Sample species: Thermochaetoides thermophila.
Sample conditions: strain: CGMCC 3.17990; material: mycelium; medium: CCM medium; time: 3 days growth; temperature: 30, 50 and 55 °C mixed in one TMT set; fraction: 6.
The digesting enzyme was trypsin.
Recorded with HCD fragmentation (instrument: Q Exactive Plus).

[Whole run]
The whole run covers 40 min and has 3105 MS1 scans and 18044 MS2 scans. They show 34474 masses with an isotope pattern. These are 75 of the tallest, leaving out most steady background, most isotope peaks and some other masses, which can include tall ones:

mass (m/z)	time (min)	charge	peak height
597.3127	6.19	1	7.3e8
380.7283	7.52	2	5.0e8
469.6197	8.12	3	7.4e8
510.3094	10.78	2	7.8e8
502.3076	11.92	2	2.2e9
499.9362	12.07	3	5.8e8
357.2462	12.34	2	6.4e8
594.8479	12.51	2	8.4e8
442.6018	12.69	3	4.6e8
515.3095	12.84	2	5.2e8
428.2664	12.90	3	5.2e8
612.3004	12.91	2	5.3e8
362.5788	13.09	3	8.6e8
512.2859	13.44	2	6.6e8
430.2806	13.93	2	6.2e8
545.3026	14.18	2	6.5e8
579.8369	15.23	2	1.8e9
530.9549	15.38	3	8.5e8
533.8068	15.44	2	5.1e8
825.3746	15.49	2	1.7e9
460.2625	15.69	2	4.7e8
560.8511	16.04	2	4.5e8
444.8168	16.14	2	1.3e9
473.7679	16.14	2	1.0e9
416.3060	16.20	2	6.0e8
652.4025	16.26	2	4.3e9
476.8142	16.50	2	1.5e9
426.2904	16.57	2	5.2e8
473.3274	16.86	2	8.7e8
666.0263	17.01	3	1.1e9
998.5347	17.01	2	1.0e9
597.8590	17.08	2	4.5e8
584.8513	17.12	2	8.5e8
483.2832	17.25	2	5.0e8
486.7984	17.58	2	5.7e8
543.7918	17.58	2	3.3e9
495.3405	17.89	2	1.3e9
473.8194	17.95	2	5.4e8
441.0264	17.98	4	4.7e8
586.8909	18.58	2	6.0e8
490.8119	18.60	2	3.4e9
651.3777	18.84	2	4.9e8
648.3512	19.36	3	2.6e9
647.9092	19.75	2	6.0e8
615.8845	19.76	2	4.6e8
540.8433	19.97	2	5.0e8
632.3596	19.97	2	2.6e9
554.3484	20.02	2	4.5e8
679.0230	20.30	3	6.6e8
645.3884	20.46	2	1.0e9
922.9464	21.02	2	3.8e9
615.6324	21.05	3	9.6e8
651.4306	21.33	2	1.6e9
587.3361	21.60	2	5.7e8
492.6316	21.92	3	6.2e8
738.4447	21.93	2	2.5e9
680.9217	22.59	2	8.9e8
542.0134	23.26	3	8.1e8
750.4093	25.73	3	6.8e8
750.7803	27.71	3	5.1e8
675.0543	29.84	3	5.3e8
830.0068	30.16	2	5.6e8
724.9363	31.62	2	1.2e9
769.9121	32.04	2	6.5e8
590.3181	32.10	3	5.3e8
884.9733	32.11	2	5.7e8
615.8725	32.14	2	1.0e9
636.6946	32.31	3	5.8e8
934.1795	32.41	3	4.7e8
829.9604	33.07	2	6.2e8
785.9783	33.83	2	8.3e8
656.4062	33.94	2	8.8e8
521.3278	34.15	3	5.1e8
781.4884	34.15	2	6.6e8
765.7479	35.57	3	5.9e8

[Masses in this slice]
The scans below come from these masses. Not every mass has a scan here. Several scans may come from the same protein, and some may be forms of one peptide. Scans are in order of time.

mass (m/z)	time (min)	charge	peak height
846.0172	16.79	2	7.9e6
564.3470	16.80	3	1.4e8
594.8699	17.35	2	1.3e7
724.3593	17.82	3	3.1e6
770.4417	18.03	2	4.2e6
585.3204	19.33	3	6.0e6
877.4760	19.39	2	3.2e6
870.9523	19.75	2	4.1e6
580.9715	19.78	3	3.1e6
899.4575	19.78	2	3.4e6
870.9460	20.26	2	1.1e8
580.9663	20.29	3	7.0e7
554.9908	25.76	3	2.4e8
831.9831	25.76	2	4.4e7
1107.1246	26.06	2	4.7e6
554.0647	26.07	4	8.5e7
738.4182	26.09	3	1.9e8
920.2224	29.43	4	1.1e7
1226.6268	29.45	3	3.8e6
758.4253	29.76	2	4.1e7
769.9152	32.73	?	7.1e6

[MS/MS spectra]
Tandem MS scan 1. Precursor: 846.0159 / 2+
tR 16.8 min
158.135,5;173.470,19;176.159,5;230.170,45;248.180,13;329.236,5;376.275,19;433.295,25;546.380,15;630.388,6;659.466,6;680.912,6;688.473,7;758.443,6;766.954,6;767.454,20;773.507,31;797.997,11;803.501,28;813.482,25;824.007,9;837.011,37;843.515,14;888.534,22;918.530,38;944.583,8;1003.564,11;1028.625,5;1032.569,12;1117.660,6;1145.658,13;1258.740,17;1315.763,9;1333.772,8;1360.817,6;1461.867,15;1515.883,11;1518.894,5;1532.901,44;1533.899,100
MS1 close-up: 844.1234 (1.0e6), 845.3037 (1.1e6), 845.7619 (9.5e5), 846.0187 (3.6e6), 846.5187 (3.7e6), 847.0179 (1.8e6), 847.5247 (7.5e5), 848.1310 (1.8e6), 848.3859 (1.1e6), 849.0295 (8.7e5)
Matched peaks: 230.170 (cleaved tag) | 376.275 (y1) | 433.295 (y2) | 546.380 (y3) | 659.466 (y4) | 680.912 (y8^2) | 688.473 (b2) | 773.507 (y5) | 803.501 (b3) | 837.011 (precursor-H2O^2) | 888.534 (y6) | 918.530 (b4) | 1003.564 (y7) | 1032.569 (b5) | 1117.660 (a6) | 1145.658 (b6) | 1258.740 (b7) | 1315.763 (b8) | 1360.817 (y8)
Call: (+229.16)-TK(+229.16)DN(+0.98)NLLGK(+229.16)
ID confidence: confident
Not ruled out: none close
Protein: Heat shock protein 70-like protein (CTHT_0007430, G0RYP6, Chaetomium thermophilum)

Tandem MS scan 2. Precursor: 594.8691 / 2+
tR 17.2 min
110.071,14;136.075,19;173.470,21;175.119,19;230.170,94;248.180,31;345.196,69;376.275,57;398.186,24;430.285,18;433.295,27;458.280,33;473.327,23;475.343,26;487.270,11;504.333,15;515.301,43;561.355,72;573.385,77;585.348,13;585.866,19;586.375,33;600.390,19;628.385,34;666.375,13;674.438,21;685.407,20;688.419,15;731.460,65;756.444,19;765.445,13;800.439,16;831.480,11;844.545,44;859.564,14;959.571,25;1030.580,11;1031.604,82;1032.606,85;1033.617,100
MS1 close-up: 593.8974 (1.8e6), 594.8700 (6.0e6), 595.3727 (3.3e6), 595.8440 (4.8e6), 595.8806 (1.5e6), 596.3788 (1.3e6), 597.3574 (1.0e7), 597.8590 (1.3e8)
Matched peaks: 230.170 (cleaved tag) | 345.196 (b1) | 376.275 (y1) | 430.285 (a2) | 433.295 (y2) | 458.280 (b2) | 504.333 (y3) | 515.301 (b3) | 561.355 (y4) | 585.866 (precursor-H2O^2) | 600.390 (a4) | 628.385 (b4) | 674.438 (y5) | 685.407 (b5) | 731.460 (y6) | 756.444 (b6) | 844.545 (y7)
Call: (+229.16)-DIGIGAGK(+229.16)
ID confidence: confident
Not ruled out: none close
Protein: histone deacetylase (CTHT_0055570, G0SC17, Chaetomium thermophilum)

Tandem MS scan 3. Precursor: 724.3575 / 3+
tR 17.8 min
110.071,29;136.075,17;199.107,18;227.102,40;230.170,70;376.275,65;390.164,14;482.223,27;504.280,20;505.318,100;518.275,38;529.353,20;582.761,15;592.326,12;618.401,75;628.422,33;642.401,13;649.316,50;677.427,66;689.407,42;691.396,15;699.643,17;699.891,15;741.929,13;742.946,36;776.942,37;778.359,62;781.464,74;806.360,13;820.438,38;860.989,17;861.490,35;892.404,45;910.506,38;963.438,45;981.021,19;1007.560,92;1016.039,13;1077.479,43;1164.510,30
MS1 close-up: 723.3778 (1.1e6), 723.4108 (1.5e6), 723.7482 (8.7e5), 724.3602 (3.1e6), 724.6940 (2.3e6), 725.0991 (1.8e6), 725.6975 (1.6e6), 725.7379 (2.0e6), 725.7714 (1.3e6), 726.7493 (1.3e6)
Matched peaks: 136.075 (immonium Y) | 199.107 (internal-PE-CO) | 227.102 (internal-PE) | 230.170 (cleaved tag) | 376.275 (y1) | 390.164 (internal-PEY) | 504.280 (y6^2) | 505.318 (y2) | 518.275 (b3) | 618.401 (y3) | 649.316 (b4) | 778.359 (b5) | 781.464 (y4) | 892.404 (b6) | 910.506 (y5) | 963.438 (b7) | 1007.560 (y6) | 1077.479 (b8) | 1164.510 (b9)
Call: (+229.16)-SSNMENANSPEYLEK(+229.16)
ID confidence: confident
Not ruled out: none close
Protein: histone deacetylase (CTHT_0055570, G0SC17, Chaetomium thermophilum)

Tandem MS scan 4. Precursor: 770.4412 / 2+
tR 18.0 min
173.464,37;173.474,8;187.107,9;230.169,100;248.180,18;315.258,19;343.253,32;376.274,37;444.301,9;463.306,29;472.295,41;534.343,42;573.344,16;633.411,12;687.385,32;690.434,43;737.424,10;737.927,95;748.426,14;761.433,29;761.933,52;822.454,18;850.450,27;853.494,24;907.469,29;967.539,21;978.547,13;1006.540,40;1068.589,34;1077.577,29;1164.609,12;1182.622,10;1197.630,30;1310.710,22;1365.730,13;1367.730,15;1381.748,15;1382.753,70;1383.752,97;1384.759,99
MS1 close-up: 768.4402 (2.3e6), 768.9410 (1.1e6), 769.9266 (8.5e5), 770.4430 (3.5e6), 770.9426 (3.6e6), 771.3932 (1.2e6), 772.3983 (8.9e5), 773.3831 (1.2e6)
Matched peaks: 230.169 (cleaved tag) | 315.258 (a1) | 343.253 (b1) | 376.274 (y1) | 444.301 (a2) | 463.306 (y2) | 472.295 (b2) | 534.343 (y3) | 573.344 (b3) | 633.411 (y4) | 687.385 (b4) | 690.434 (y5) | 761.433 (precursor-H2O^2) | 761.933 (precursor-NH3^2) | 822.454 (a5) | 850.450 (b5) | 853.494 (y6) | 907.469 (b6) | 967.539 (y7) | 978.547 (a7) | 1006.540 (b7) | 1068.589 (y8) | 1077.577 (b8) | 1164.609 (b9) | 1197.630 (y9)
Call: (+229.16)-LETNYGVASK(+229.16)
ID confidence: confident
Not ruled out: none close
Protein: histone deacetylase (CTHT_0055570, G0SC17, Chaetomium thermophilum)

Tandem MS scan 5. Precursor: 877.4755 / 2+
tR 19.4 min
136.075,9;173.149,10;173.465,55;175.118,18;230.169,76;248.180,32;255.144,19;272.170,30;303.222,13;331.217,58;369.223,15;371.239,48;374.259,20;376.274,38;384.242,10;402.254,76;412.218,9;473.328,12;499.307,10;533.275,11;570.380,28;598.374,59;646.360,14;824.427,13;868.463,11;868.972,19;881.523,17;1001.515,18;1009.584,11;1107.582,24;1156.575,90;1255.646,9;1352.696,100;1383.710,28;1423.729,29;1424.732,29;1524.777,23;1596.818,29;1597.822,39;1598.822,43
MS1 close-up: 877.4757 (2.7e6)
Matched peaks: 175.118 (y1) | 230.169 (cleaved tag) | 255.144 (y2-NH3) | 272.170 (y2) | 303.222 (a1) | 331.217 (b1) | 371.239 (y3) | 374.259 (a2) | 384.242 (b2-H2O) | 402.254 (b2) | 412.218 (internal-PSVQ) | 499.307 (b3) | 570.380 (a4) | 598.374 (b4) | 868.463 (precursor-H2O^2) | 868.972 (precursor-H2O^2 isotope) | 881.523 (b7) | 1009.584 (b8) | 1156.575 (y10) | 1255.646 (y11) | 1352.696 (y12) | 1383.710 (b11) | 1423.729 (y13) | 1424.732 (y13 isotope)
Call: (+229.16)-TAPVPSVQMQDVPR
ID confidence: confident
Not ruled out: none close
Protein: histone deacetylase (CTHT_0055570, G0SC17, Chaetomium thermophilum)

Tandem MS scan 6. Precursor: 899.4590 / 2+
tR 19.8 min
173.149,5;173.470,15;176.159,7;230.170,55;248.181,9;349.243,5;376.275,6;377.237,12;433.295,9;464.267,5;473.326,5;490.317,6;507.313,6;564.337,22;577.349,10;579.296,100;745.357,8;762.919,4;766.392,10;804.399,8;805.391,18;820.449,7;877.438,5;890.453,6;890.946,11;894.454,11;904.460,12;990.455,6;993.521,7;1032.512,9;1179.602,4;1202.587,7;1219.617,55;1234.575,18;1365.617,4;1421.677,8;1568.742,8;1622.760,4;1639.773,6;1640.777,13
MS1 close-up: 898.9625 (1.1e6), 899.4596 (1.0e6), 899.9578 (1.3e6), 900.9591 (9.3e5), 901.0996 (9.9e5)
Matched peaks: 230.170 (cleaved tag) | 349.243 (a1) | 376.275 (y1) | 377.237 (b1) | 464.267 (b2) | 564.337 (y2) | 579.296 (b3) | 766.392 (y4) | 805.391 (b5) | 890.453 (precursor-H2O^2) | 890.946 (precursor-NH3^2) | 894.454 (y5) | 904.460 (b6) | 993.521 (y6) | 1032.512 (b7) | 1202.587 (y8-NH3) | 1219.617 (y8) | 1234.575 (b9) | 1421.677 (y10)
Call: (+229.16)-FSDPEVQSDM(+57.02)K(+229.16)
ID confidence: likely
Not ruled out: none close
Protein: Heat shock protein 70-like protein (CTHT_0007430, G0RYP6, Chaetomium thermophilum), if the peptide is right

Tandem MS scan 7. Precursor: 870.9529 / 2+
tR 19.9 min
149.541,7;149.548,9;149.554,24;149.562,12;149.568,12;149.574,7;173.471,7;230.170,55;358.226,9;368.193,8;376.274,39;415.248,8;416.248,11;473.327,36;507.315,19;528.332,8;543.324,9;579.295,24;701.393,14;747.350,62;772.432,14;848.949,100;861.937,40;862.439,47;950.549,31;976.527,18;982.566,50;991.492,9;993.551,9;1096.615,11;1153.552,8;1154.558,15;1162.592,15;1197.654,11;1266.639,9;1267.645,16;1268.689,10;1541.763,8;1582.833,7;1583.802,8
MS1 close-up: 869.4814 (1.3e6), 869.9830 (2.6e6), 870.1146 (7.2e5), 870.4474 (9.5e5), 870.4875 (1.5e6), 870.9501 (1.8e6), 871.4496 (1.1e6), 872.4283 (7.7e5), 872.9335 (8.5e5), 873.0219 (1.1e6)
Matched peaks: 230.170 (cleaved tag) | 376.274 (y1) | 507.315 (y2) | 579.295 (b3) | 861.937 (precursor-H2O^2) | 862.439 (precursor-NH3^2) | 1162.592 (y8)
Call: (+229.16)-FSDPEVQSDMK(+229.16)
ID confidence: probable
Not ruled out: none close
Protein: Heat shock protein 70-like protein (CTHT_0007430, G0RYP6, Chaetomium thermophilum)

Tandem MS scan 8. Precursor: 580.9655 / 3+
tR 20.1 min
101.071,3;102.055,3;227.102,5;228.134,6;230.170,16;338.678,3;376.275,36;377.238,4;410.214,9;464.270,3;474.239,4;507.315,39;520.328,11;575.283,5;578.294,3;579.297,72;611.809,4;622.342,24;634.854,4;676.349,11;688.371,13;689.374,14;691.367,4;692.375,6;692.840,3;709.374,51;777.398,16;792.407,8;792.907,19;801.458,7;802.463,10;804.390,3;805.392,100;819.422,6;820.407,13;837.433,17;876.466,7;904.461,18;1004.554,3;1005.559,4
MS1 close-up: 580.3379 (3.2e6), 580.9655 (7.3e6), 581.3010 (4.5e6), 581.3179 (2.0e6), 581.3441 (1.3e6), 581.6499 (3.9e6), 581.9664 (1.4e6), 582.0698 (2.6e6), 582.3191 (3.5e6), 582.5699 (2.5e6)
The same neutral mass as scan 7, at another charge and at about the same time. The peaks in common include that scan's b3, y1 and y2.
Matched peaks: 101.071 (immonium Q) | 102.055 (immonium E) | 227.102 (internal-PE) | 228.134 (internal-VQ) | 230.170 (cleaved tag) | 376.275 (y1) | 377.238 (b1) | 410.214 (y5-H2O^2) | 464.270 (b2) | 507.315 (y2) | 579.297 (b3) | 622.342 (y3) | 676.349 (b4) | 691.367 (y4-H2O) | 709.374 (y4) | 777.398 (a5) | 805.392 (b5) | 819.422 (y5-H2O) | 820.407 (y5-NH3) | 837.433 (y5) | 876.466 (a6) | 904.461 (b6)
Call: (+229.16)-FSDPEVQSDMK(+229.16)
ID confidence: confident
Not ruled out: none close
Protein: Heat shock protein 70-like protein (CTHT_0007430, G0RYP6, Chaetomium thermophilum)

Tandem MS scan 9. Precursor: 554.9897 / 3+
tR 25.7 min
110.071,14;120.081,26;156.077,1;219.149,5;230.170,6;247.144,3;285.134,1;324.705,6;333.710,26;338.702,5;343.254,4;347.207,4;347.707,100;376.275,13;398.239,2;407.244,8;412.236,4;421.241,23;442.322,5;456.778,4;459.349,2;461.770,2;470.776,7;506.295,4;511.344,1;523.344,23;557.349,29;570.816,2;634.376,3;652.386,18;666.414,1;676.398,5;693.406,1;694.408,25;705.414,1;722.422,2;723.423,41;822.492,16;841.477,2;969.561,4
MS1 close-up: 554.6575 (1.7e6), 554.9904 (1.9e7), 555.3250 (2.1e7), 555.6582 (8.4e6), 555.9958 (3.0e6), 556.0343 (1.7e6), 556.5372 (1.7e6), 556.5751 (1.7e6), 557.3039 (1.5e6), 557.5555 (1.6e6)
Matched peaks: 110.071 (immonium H) | 120.081 (immonium F) | 219.149 (internal-FV-CO) | 230.170 (cleaved tag) | 247.144 (internal-FV) | 285.134 (internal-HF) | 338.702 (b4-H2O^2) | 343.254 (b1) | 347.707 (b4^2) | 376.275 (y1) | 412.236 (b5-H2O^2) | 421.241 (b5^2) | 442.322 (b2) | 461.770 (b6-H2O^2) | 470.776 (b6^2) | 506.295 (b7^2) | 523.344 (y2) | 557.349 (b3) | 570.816 (b8^2) | 634.376 (y3-H2O) | 652.386 (y3) | 666.414 (a4) | 676.398 (b4-H2O) | 694.408 (b4) | 705.414 (y4-H2O) | 723.423 (y4) | 822.492 (y5) | 841.477 (b5) | 969.561 (y6)
Call: (+229.16)-LVN(+0.98)HFVAEFK(+229.16)
ID confidence: confident
Not ruled out: none close
Protein: Heat shock protein 70-like protein (CTHT_0007430, G0RYP6, Chaetomium thermophilum)

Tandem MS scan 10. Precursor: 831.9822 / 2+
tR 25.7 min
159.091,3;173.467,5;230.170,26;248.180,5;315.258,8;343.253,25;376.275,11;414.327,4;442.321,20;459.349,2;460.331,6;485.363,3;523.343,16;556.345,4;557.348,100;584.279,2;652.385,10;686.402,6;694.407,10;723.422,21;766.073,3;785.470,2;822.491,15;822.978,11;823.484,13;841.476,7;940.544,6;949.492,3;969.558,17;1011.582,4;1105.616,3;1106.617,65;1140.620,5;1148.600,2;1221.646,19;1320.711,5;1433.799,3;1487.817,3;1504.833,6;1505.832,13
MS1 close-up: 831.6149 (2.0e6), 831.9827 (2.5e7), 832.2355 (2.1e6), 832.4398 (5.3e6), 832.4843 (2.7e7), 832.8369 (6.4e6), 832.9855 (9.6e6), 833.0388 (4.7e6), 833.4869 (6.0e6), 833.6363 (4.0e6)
Same neutral mass as scan 9, at another charge and at about the same time. Recurring here: scan 9's b4, b5, y1, y2, y3, y4, y5 and y6.
Matched peaks: 230.170 (cleaved tag) | 315.258 (a1) | 343.253 (b1) | 376.275 (y1) | 414.327 (a2) | 442.321 (b2) | 523.343 (y2) | 557.348 (b3) | 652.385 (y3) | 694.407 (b4) | 723.422 (y4) | 822.491 (y5) | 822.978 (precursor-H2O^2) | 823.484 (precursor-H2O^2 isotope) | 841.476 (b5) | 940.544 (b6) | 969.558 (y6) | 1011.582 (b7) | 1106.617 (y7) | 1140.620 (b8) | 1221.646 (y8) | 1320.711 (y9)
Call: (+229.16)-LVN(+0.98)HFVAEFK(+229.16)
ID confidence: confident
Not ruled out: none close
Protein: Heat shock protein 70-like protein (CTHT_0007430, G0RYP6, Chaetomium thermophilum)

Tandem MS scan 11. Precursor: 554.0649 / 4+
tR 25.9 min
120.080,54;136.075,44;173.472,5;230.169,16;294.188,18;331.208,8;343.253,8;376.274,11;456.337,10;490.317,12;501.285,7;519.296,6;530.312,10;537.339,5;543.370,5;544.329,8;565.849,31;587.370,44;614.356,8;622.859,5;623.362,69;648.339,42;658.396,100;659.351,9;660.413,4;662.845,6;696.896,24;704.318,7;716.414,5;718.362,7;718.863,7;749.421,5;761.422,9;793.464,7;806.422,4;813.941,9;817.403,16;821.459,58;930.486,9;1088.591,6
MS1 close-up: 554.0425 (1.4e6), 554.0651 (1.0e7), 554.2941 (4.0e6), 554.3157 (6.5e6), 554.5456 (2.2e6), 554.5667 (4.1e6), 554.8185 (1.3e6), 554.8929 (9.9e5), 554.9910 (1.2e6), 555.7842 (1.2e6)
Matched peaks: 120.080 (immonium F) | 136.075 (immonium Y) | 230.169 (cleaved tag) | 294.188 (y3^2) | 343.253 (b1) | 376.274 (y1) | 456.337 (b2) | 490.317 (y2) | 530.312 (internal-N(+0.98)GK(+229.16)) | 537.339 (y5^2) | 543.370 (b3) | 544.329 (internal-GK(+229.16)E) | 565.849 (y6^2) | 587.370 (y3) | 614.356 (y7-H2O^2) | 623.362 (y7^2) | 658.396 (b4) | 659.351 (internal-N(+0.98)GK(+229.16)E) | 696.896 (y8^2) | 716.414 (y4) | 749.421 (b9^2) | 793.464 (a5) | 813.941 (b10^2) | 821.459 (b5)
Call: (+229.16)-LISDYFN(+0.98)GK(+229.16)EPNK(+229.16)
ID confidence: confident
Not ruled out: none close
Protein: Heat shock protein 70-like protein (CTHT_0007430, G0RYP6, Chaetomium thermophilum)

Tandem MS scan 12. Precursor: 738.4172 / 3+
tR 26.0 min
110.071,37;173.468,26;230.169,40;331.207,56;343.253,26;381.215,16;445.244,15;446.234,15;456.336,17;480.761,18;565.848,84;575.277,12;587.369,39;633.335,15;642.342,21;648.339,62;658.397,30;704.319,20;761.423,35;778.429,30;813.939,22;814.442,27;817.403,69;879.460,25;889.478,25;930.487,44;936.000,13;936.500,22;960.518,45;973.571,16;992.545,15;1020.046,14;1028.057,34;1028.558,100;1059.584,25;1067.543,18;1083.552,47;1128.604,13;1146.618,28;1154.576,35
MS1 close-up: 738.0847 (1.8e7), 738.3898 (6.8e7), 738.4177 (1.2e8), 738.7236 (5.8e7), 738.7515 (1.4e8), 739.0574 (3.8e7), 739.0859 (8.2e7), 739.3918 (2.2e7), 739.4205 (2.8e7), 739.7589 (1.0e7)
Same neutral mass as scan 11, at another charge and at about the same time. Recurring here: scan 11's b1, b2, b4, b10^2, y3 and y6^2.
Matched peaks: 230.169 (cleaved tag) | 343.253 (b1) | 456.336 (b2) | 565.848 (y6^2) | 587.369 (y3) | 658.397 (b4) | 778.429 (y9^2) | 813.939 (b10^2) | 814.442 (b10^2 isotope) | 879.460 (y11^2) | 936.000 (y12^2) | 936.500 (y12^2 isotope) | 1083.552 (b7)
Call: (+229.16)-LISDYFN(+0.98)GK(+229.16)EPNK(+229.16)
ID confidence: possible
Not ruled out: none close
Protein: Heat shock protein 70-like protein (CTHT_0007430, G0RYP6, Chaetomium thermophilum), if the peptide is right

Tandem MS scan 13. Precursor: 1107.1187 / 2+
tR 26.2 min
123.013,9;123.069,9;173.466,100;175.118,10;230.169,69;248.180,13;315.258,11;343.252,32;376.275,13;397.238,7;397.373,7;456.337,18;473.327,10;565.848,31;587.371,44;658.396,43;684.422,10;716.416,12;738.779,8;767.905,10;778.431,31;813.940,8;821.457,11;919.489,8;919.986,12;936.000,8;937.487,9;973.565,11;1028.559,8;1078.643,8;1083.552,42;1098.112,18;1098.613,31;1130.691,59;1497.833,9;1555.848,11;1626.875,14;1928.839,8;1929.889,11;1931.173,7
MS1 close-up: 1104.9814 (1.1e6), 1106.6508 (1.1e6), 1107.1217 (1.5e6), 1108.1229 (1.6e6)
Same neutral mass as scan 11, at another charge and at about the same time. Recurring here: that scan's b2, b4, b5, b10^2, y1, y3, y4 and y6^2.
Matched peaks: 230.169 (cleaved tag) | 315.258 (a1) | 343.252 (b1) | 376.275 (y1) | 456.337 (b2) | 565.848 (y6^2) | 587.371 (y3) | 658.396 (b4) | 716.416 (y4) | 778.431 (y9^2) | 813.940 (b10^2) | 821.457 (b5) | 919.489 (b12^2) | 919.986 (b12^2 isotope) | 936.000 (y12^2) | 1083.552 (b7) | 1098.112 (precursor-H2O^2) | 1098.613 (precursor-NH3^2) | 1130.691 (y6) | 1497.833 (b9) | 1555.848 (y9) | 1626.875 (b10)
Call: (+229.16)-LISDYFN(+0.98)GK(+229.16)EPNK(+229.16)
ID confidence: confident
Not ruled out: none close
Protein: Heat shock protein 70-like protein (CTHT_0007430, G0RYP6, Chaetomium thermophilum)

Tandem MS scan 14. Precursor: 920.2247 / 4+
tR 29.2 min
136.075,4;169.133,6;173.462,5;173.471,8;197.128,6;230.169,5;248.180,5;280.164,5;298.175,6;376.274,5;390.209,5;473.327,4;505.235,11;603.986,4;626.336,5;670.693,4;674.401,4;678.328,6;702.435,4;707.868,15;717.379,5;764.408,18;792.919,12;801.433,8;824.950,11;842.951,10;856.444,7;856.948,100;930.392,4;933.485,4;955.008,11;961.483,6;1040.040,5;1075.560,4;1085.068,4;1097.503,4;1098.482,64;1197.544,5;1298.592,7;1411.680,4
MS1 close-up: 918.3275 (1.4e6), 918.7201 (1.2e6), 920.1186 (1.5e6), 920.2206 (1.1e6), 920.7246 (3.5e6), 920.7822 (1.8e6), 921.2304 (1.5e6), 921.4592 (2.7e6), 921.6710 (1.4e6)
Matched peaks: 136.075 (immonium Y) | 169.133 (internal-PV-CO) | 197.128 (internal-PV) | 230.169 (cleaved tag) | 280.164 (internal-PVT-H2O) | 298.175 (internal-PVT) | 390.209 (y3) | 505.235 (y4) | 626.336 (b7^2) | 707.868 (b8^2) | 764.408 (b9^2) | 792.919 (b10^2) | 856.948 (b11^2) | 930.392 (y7) | 955.008 (b13^2) | 1040.040 (b15-H2O^2) | 1075.560 (b16-H2O^2) | 1098.482 (y9) | 1197.544 (y10) | 1298.592 (y11) | 1411.680 (y12)
Call: (+229.16)-M(+15.99)K(+229.16)ETAESYLGQPVTSAVITVPAYFN(+0.98)DSQR
ID confidence: probable
Not ruled out: none close
Protein: Heat shock protein 70-like protein (CTHT_0007430, G0RYP6, Chaetomium thermophilum)

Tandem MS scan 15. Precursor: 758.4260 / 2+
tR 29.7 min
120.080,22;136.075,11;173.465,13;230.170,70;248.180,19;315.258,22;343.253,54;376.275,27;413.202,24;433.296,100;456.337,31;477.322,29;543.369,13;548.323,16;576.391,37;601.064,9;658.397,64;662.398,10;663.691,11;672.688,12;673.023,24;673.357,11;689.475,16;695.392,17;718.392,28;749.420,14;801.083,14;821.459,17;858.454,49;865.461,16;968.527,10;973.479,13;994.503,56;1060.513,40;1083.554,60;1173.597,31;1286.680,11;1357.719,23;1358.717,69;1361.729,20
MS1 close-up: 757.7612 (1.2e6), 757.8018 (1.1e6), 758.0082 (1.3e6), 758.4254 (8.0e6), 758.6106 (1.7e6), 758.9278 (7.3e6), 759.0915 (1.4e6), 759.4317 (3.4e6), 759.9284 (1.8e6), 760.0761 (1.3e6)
Against scan 13, this peptide measures about 697.39 Da lighter. Shared peaks include that scan's b1, b2, b4, b5, b7 and y1. Moved by the same mass: that scan's y6 to 433.296 (y2 here), y9 to 858.454 (y5 here).
Matched peaks: 120.080 (immonium F) | 136.075 (immonium Y) | 230.170 (cleaved tag) | 315.258 (a1) | 343.253 (b1) | 376.275 (y1) | 433.296 (y2) | 456.337 (b2) | 543.369 (b3) | 548.323 (y3) | 658.397 (b4) | 695.392 (y4) | 749.420 (precursor-H2O^2) | 821.459 (b5) | 858.454 (y5) | 968.527 (b6) | 973.479 (y6) | 1060.513 (y7) | 1083.554 (b7) | 1173.597 (y8)
Call: (+229.16)-LISDYFN(+0.98)GK(+229.16)
ID confidence: confident
Not ruled out: none close
Protein: Heat shock protein 70-like protein (CTHT_0007430, G0RYP6, Chaetomium thermophilum)

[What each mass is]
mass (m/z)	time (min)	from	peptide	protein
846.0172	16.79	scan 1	(+229.16)-TK(+229.16)DN(+0.98)NLLGK(+229.16)	Heat shock protein 70-like protein (G0RYP6)
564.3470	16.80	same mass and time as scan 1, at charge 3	(+229.16)-TK(+229.16)DN(+0.98)NLLGK(+229.16)	Heat shock protein 70-like protein (G0RYP6)
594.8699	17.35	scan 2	(+229.16)-DIGIGAGK(+229.16)	histone deacetylase (G0SC17)
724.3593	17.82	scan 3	(+229.16)-SSNMENANSPEYLEK(+229.16)	histone deacetylase (G0SC17)
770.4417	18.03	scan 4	(+229.16)-LETNYGVASK(+229.16)	histone deacetylase (G0SC17)
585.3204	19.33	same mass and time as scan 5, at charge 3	(+229.16)-TAPVPSVQMQDVPR	histone deacetylase (G0SC17)
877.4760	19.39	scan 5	(+229.16)-TAPVPSVQMQDVPR	histone deacetylase (G0SC17)
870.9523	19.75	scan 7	(+229.16)-FSDPEVQSDMK(+229.16)	Heat shock protein 70-like protein (G0RYP6)
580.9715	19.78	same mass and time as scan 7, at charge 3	(+229.16)-FSDPEVQSDMK(+229.16)	Heat shock protein 70-like protein (G0RYP6)
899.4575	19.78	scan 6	(+229.16)-FSDPEVQSDM(+57.02)K(+229.16) (uncertain)	Heat shock protein 70-like protein (G0RYP6), if the peptide is right
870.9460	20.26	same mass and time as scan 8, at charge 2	(+229.16)-FSDPEVQSDMK(+229.16)	Heat shock protein 70-like protein (G0RYP6)
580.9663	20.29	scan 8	(+229.16)-FSDPEVQSDMK(+229.16)	Heat shock protein 70-like protein (G0RYP6)
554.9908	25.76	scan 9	(+229.16)-LVN(+0.98)HFVAEFK(+229.16)	Heat shock protein 70-like protein (G0RYP6)
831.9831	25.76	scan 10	(+229.16)-LVN(+0.98)HFVAEFK(+229.16)	Heat shock protein 70-like protein (G0RYP6)
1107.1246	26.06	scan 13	(+229.16)-LISDYFN(+0.98)GK(+229.16)EPNK(+229.16)	Heat shock protein 70-like protein (G0RYP6)
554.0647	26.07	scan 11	(+229.16)-LISDYFN(+0.98)GK(+229.16)EPNK(+229.16)	Heat shock protein 70-like protein (G0RYP6)
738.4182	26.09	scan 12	(+229.16)-LISDYFN(+0.98)GK(+229.16)EPNK(+229.16) (uncertain)	Heat shock protein 70-like protein (G0RYP6), if the peptide is right
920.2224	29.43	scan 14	(+229.16)-M(+15.99)K(+229.16)ETAESYLGQPVTSAVITVPAYFN(+0.98)DSQR	Heat shock protein 70-like protein (G0RYP6)
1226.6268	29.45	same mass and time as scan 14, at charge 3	(+229.16)-M(+15.99)K(+229.16)ETAESYLGQPVTSAVITVPAYFN(+0.98)DSQR	Heat shock protein 70-like protein (G0RYP6)
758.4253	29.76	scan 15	(+229.16)-LISDYFN(+0.98)GK(+229.16)	Heat shock protein 70-like protein (G0RYP6)
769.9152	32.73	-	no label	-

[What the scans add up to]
- Scans 1, 7, 8, 9, 10, 11, 13, 14 and 15: 6 peptides of Heat shock protein 70-like protein (CTHT_0007430, G0RYP6, Chaetomium thermophilum). These scans cover residues 76-86, 125-153, 235-244, 347-359 and 449-457 of its 649 residues. Scans 6 and 12 may belong here too.
- Scans 2, 3, 4 and 5: 4 peptides of histone deacetylase (CTHT_0055570, G0SC17, Chaetomium thermophilum). These scans cover residues 229-236, 363-377, 389-402 and 466-475 of its 681 residues.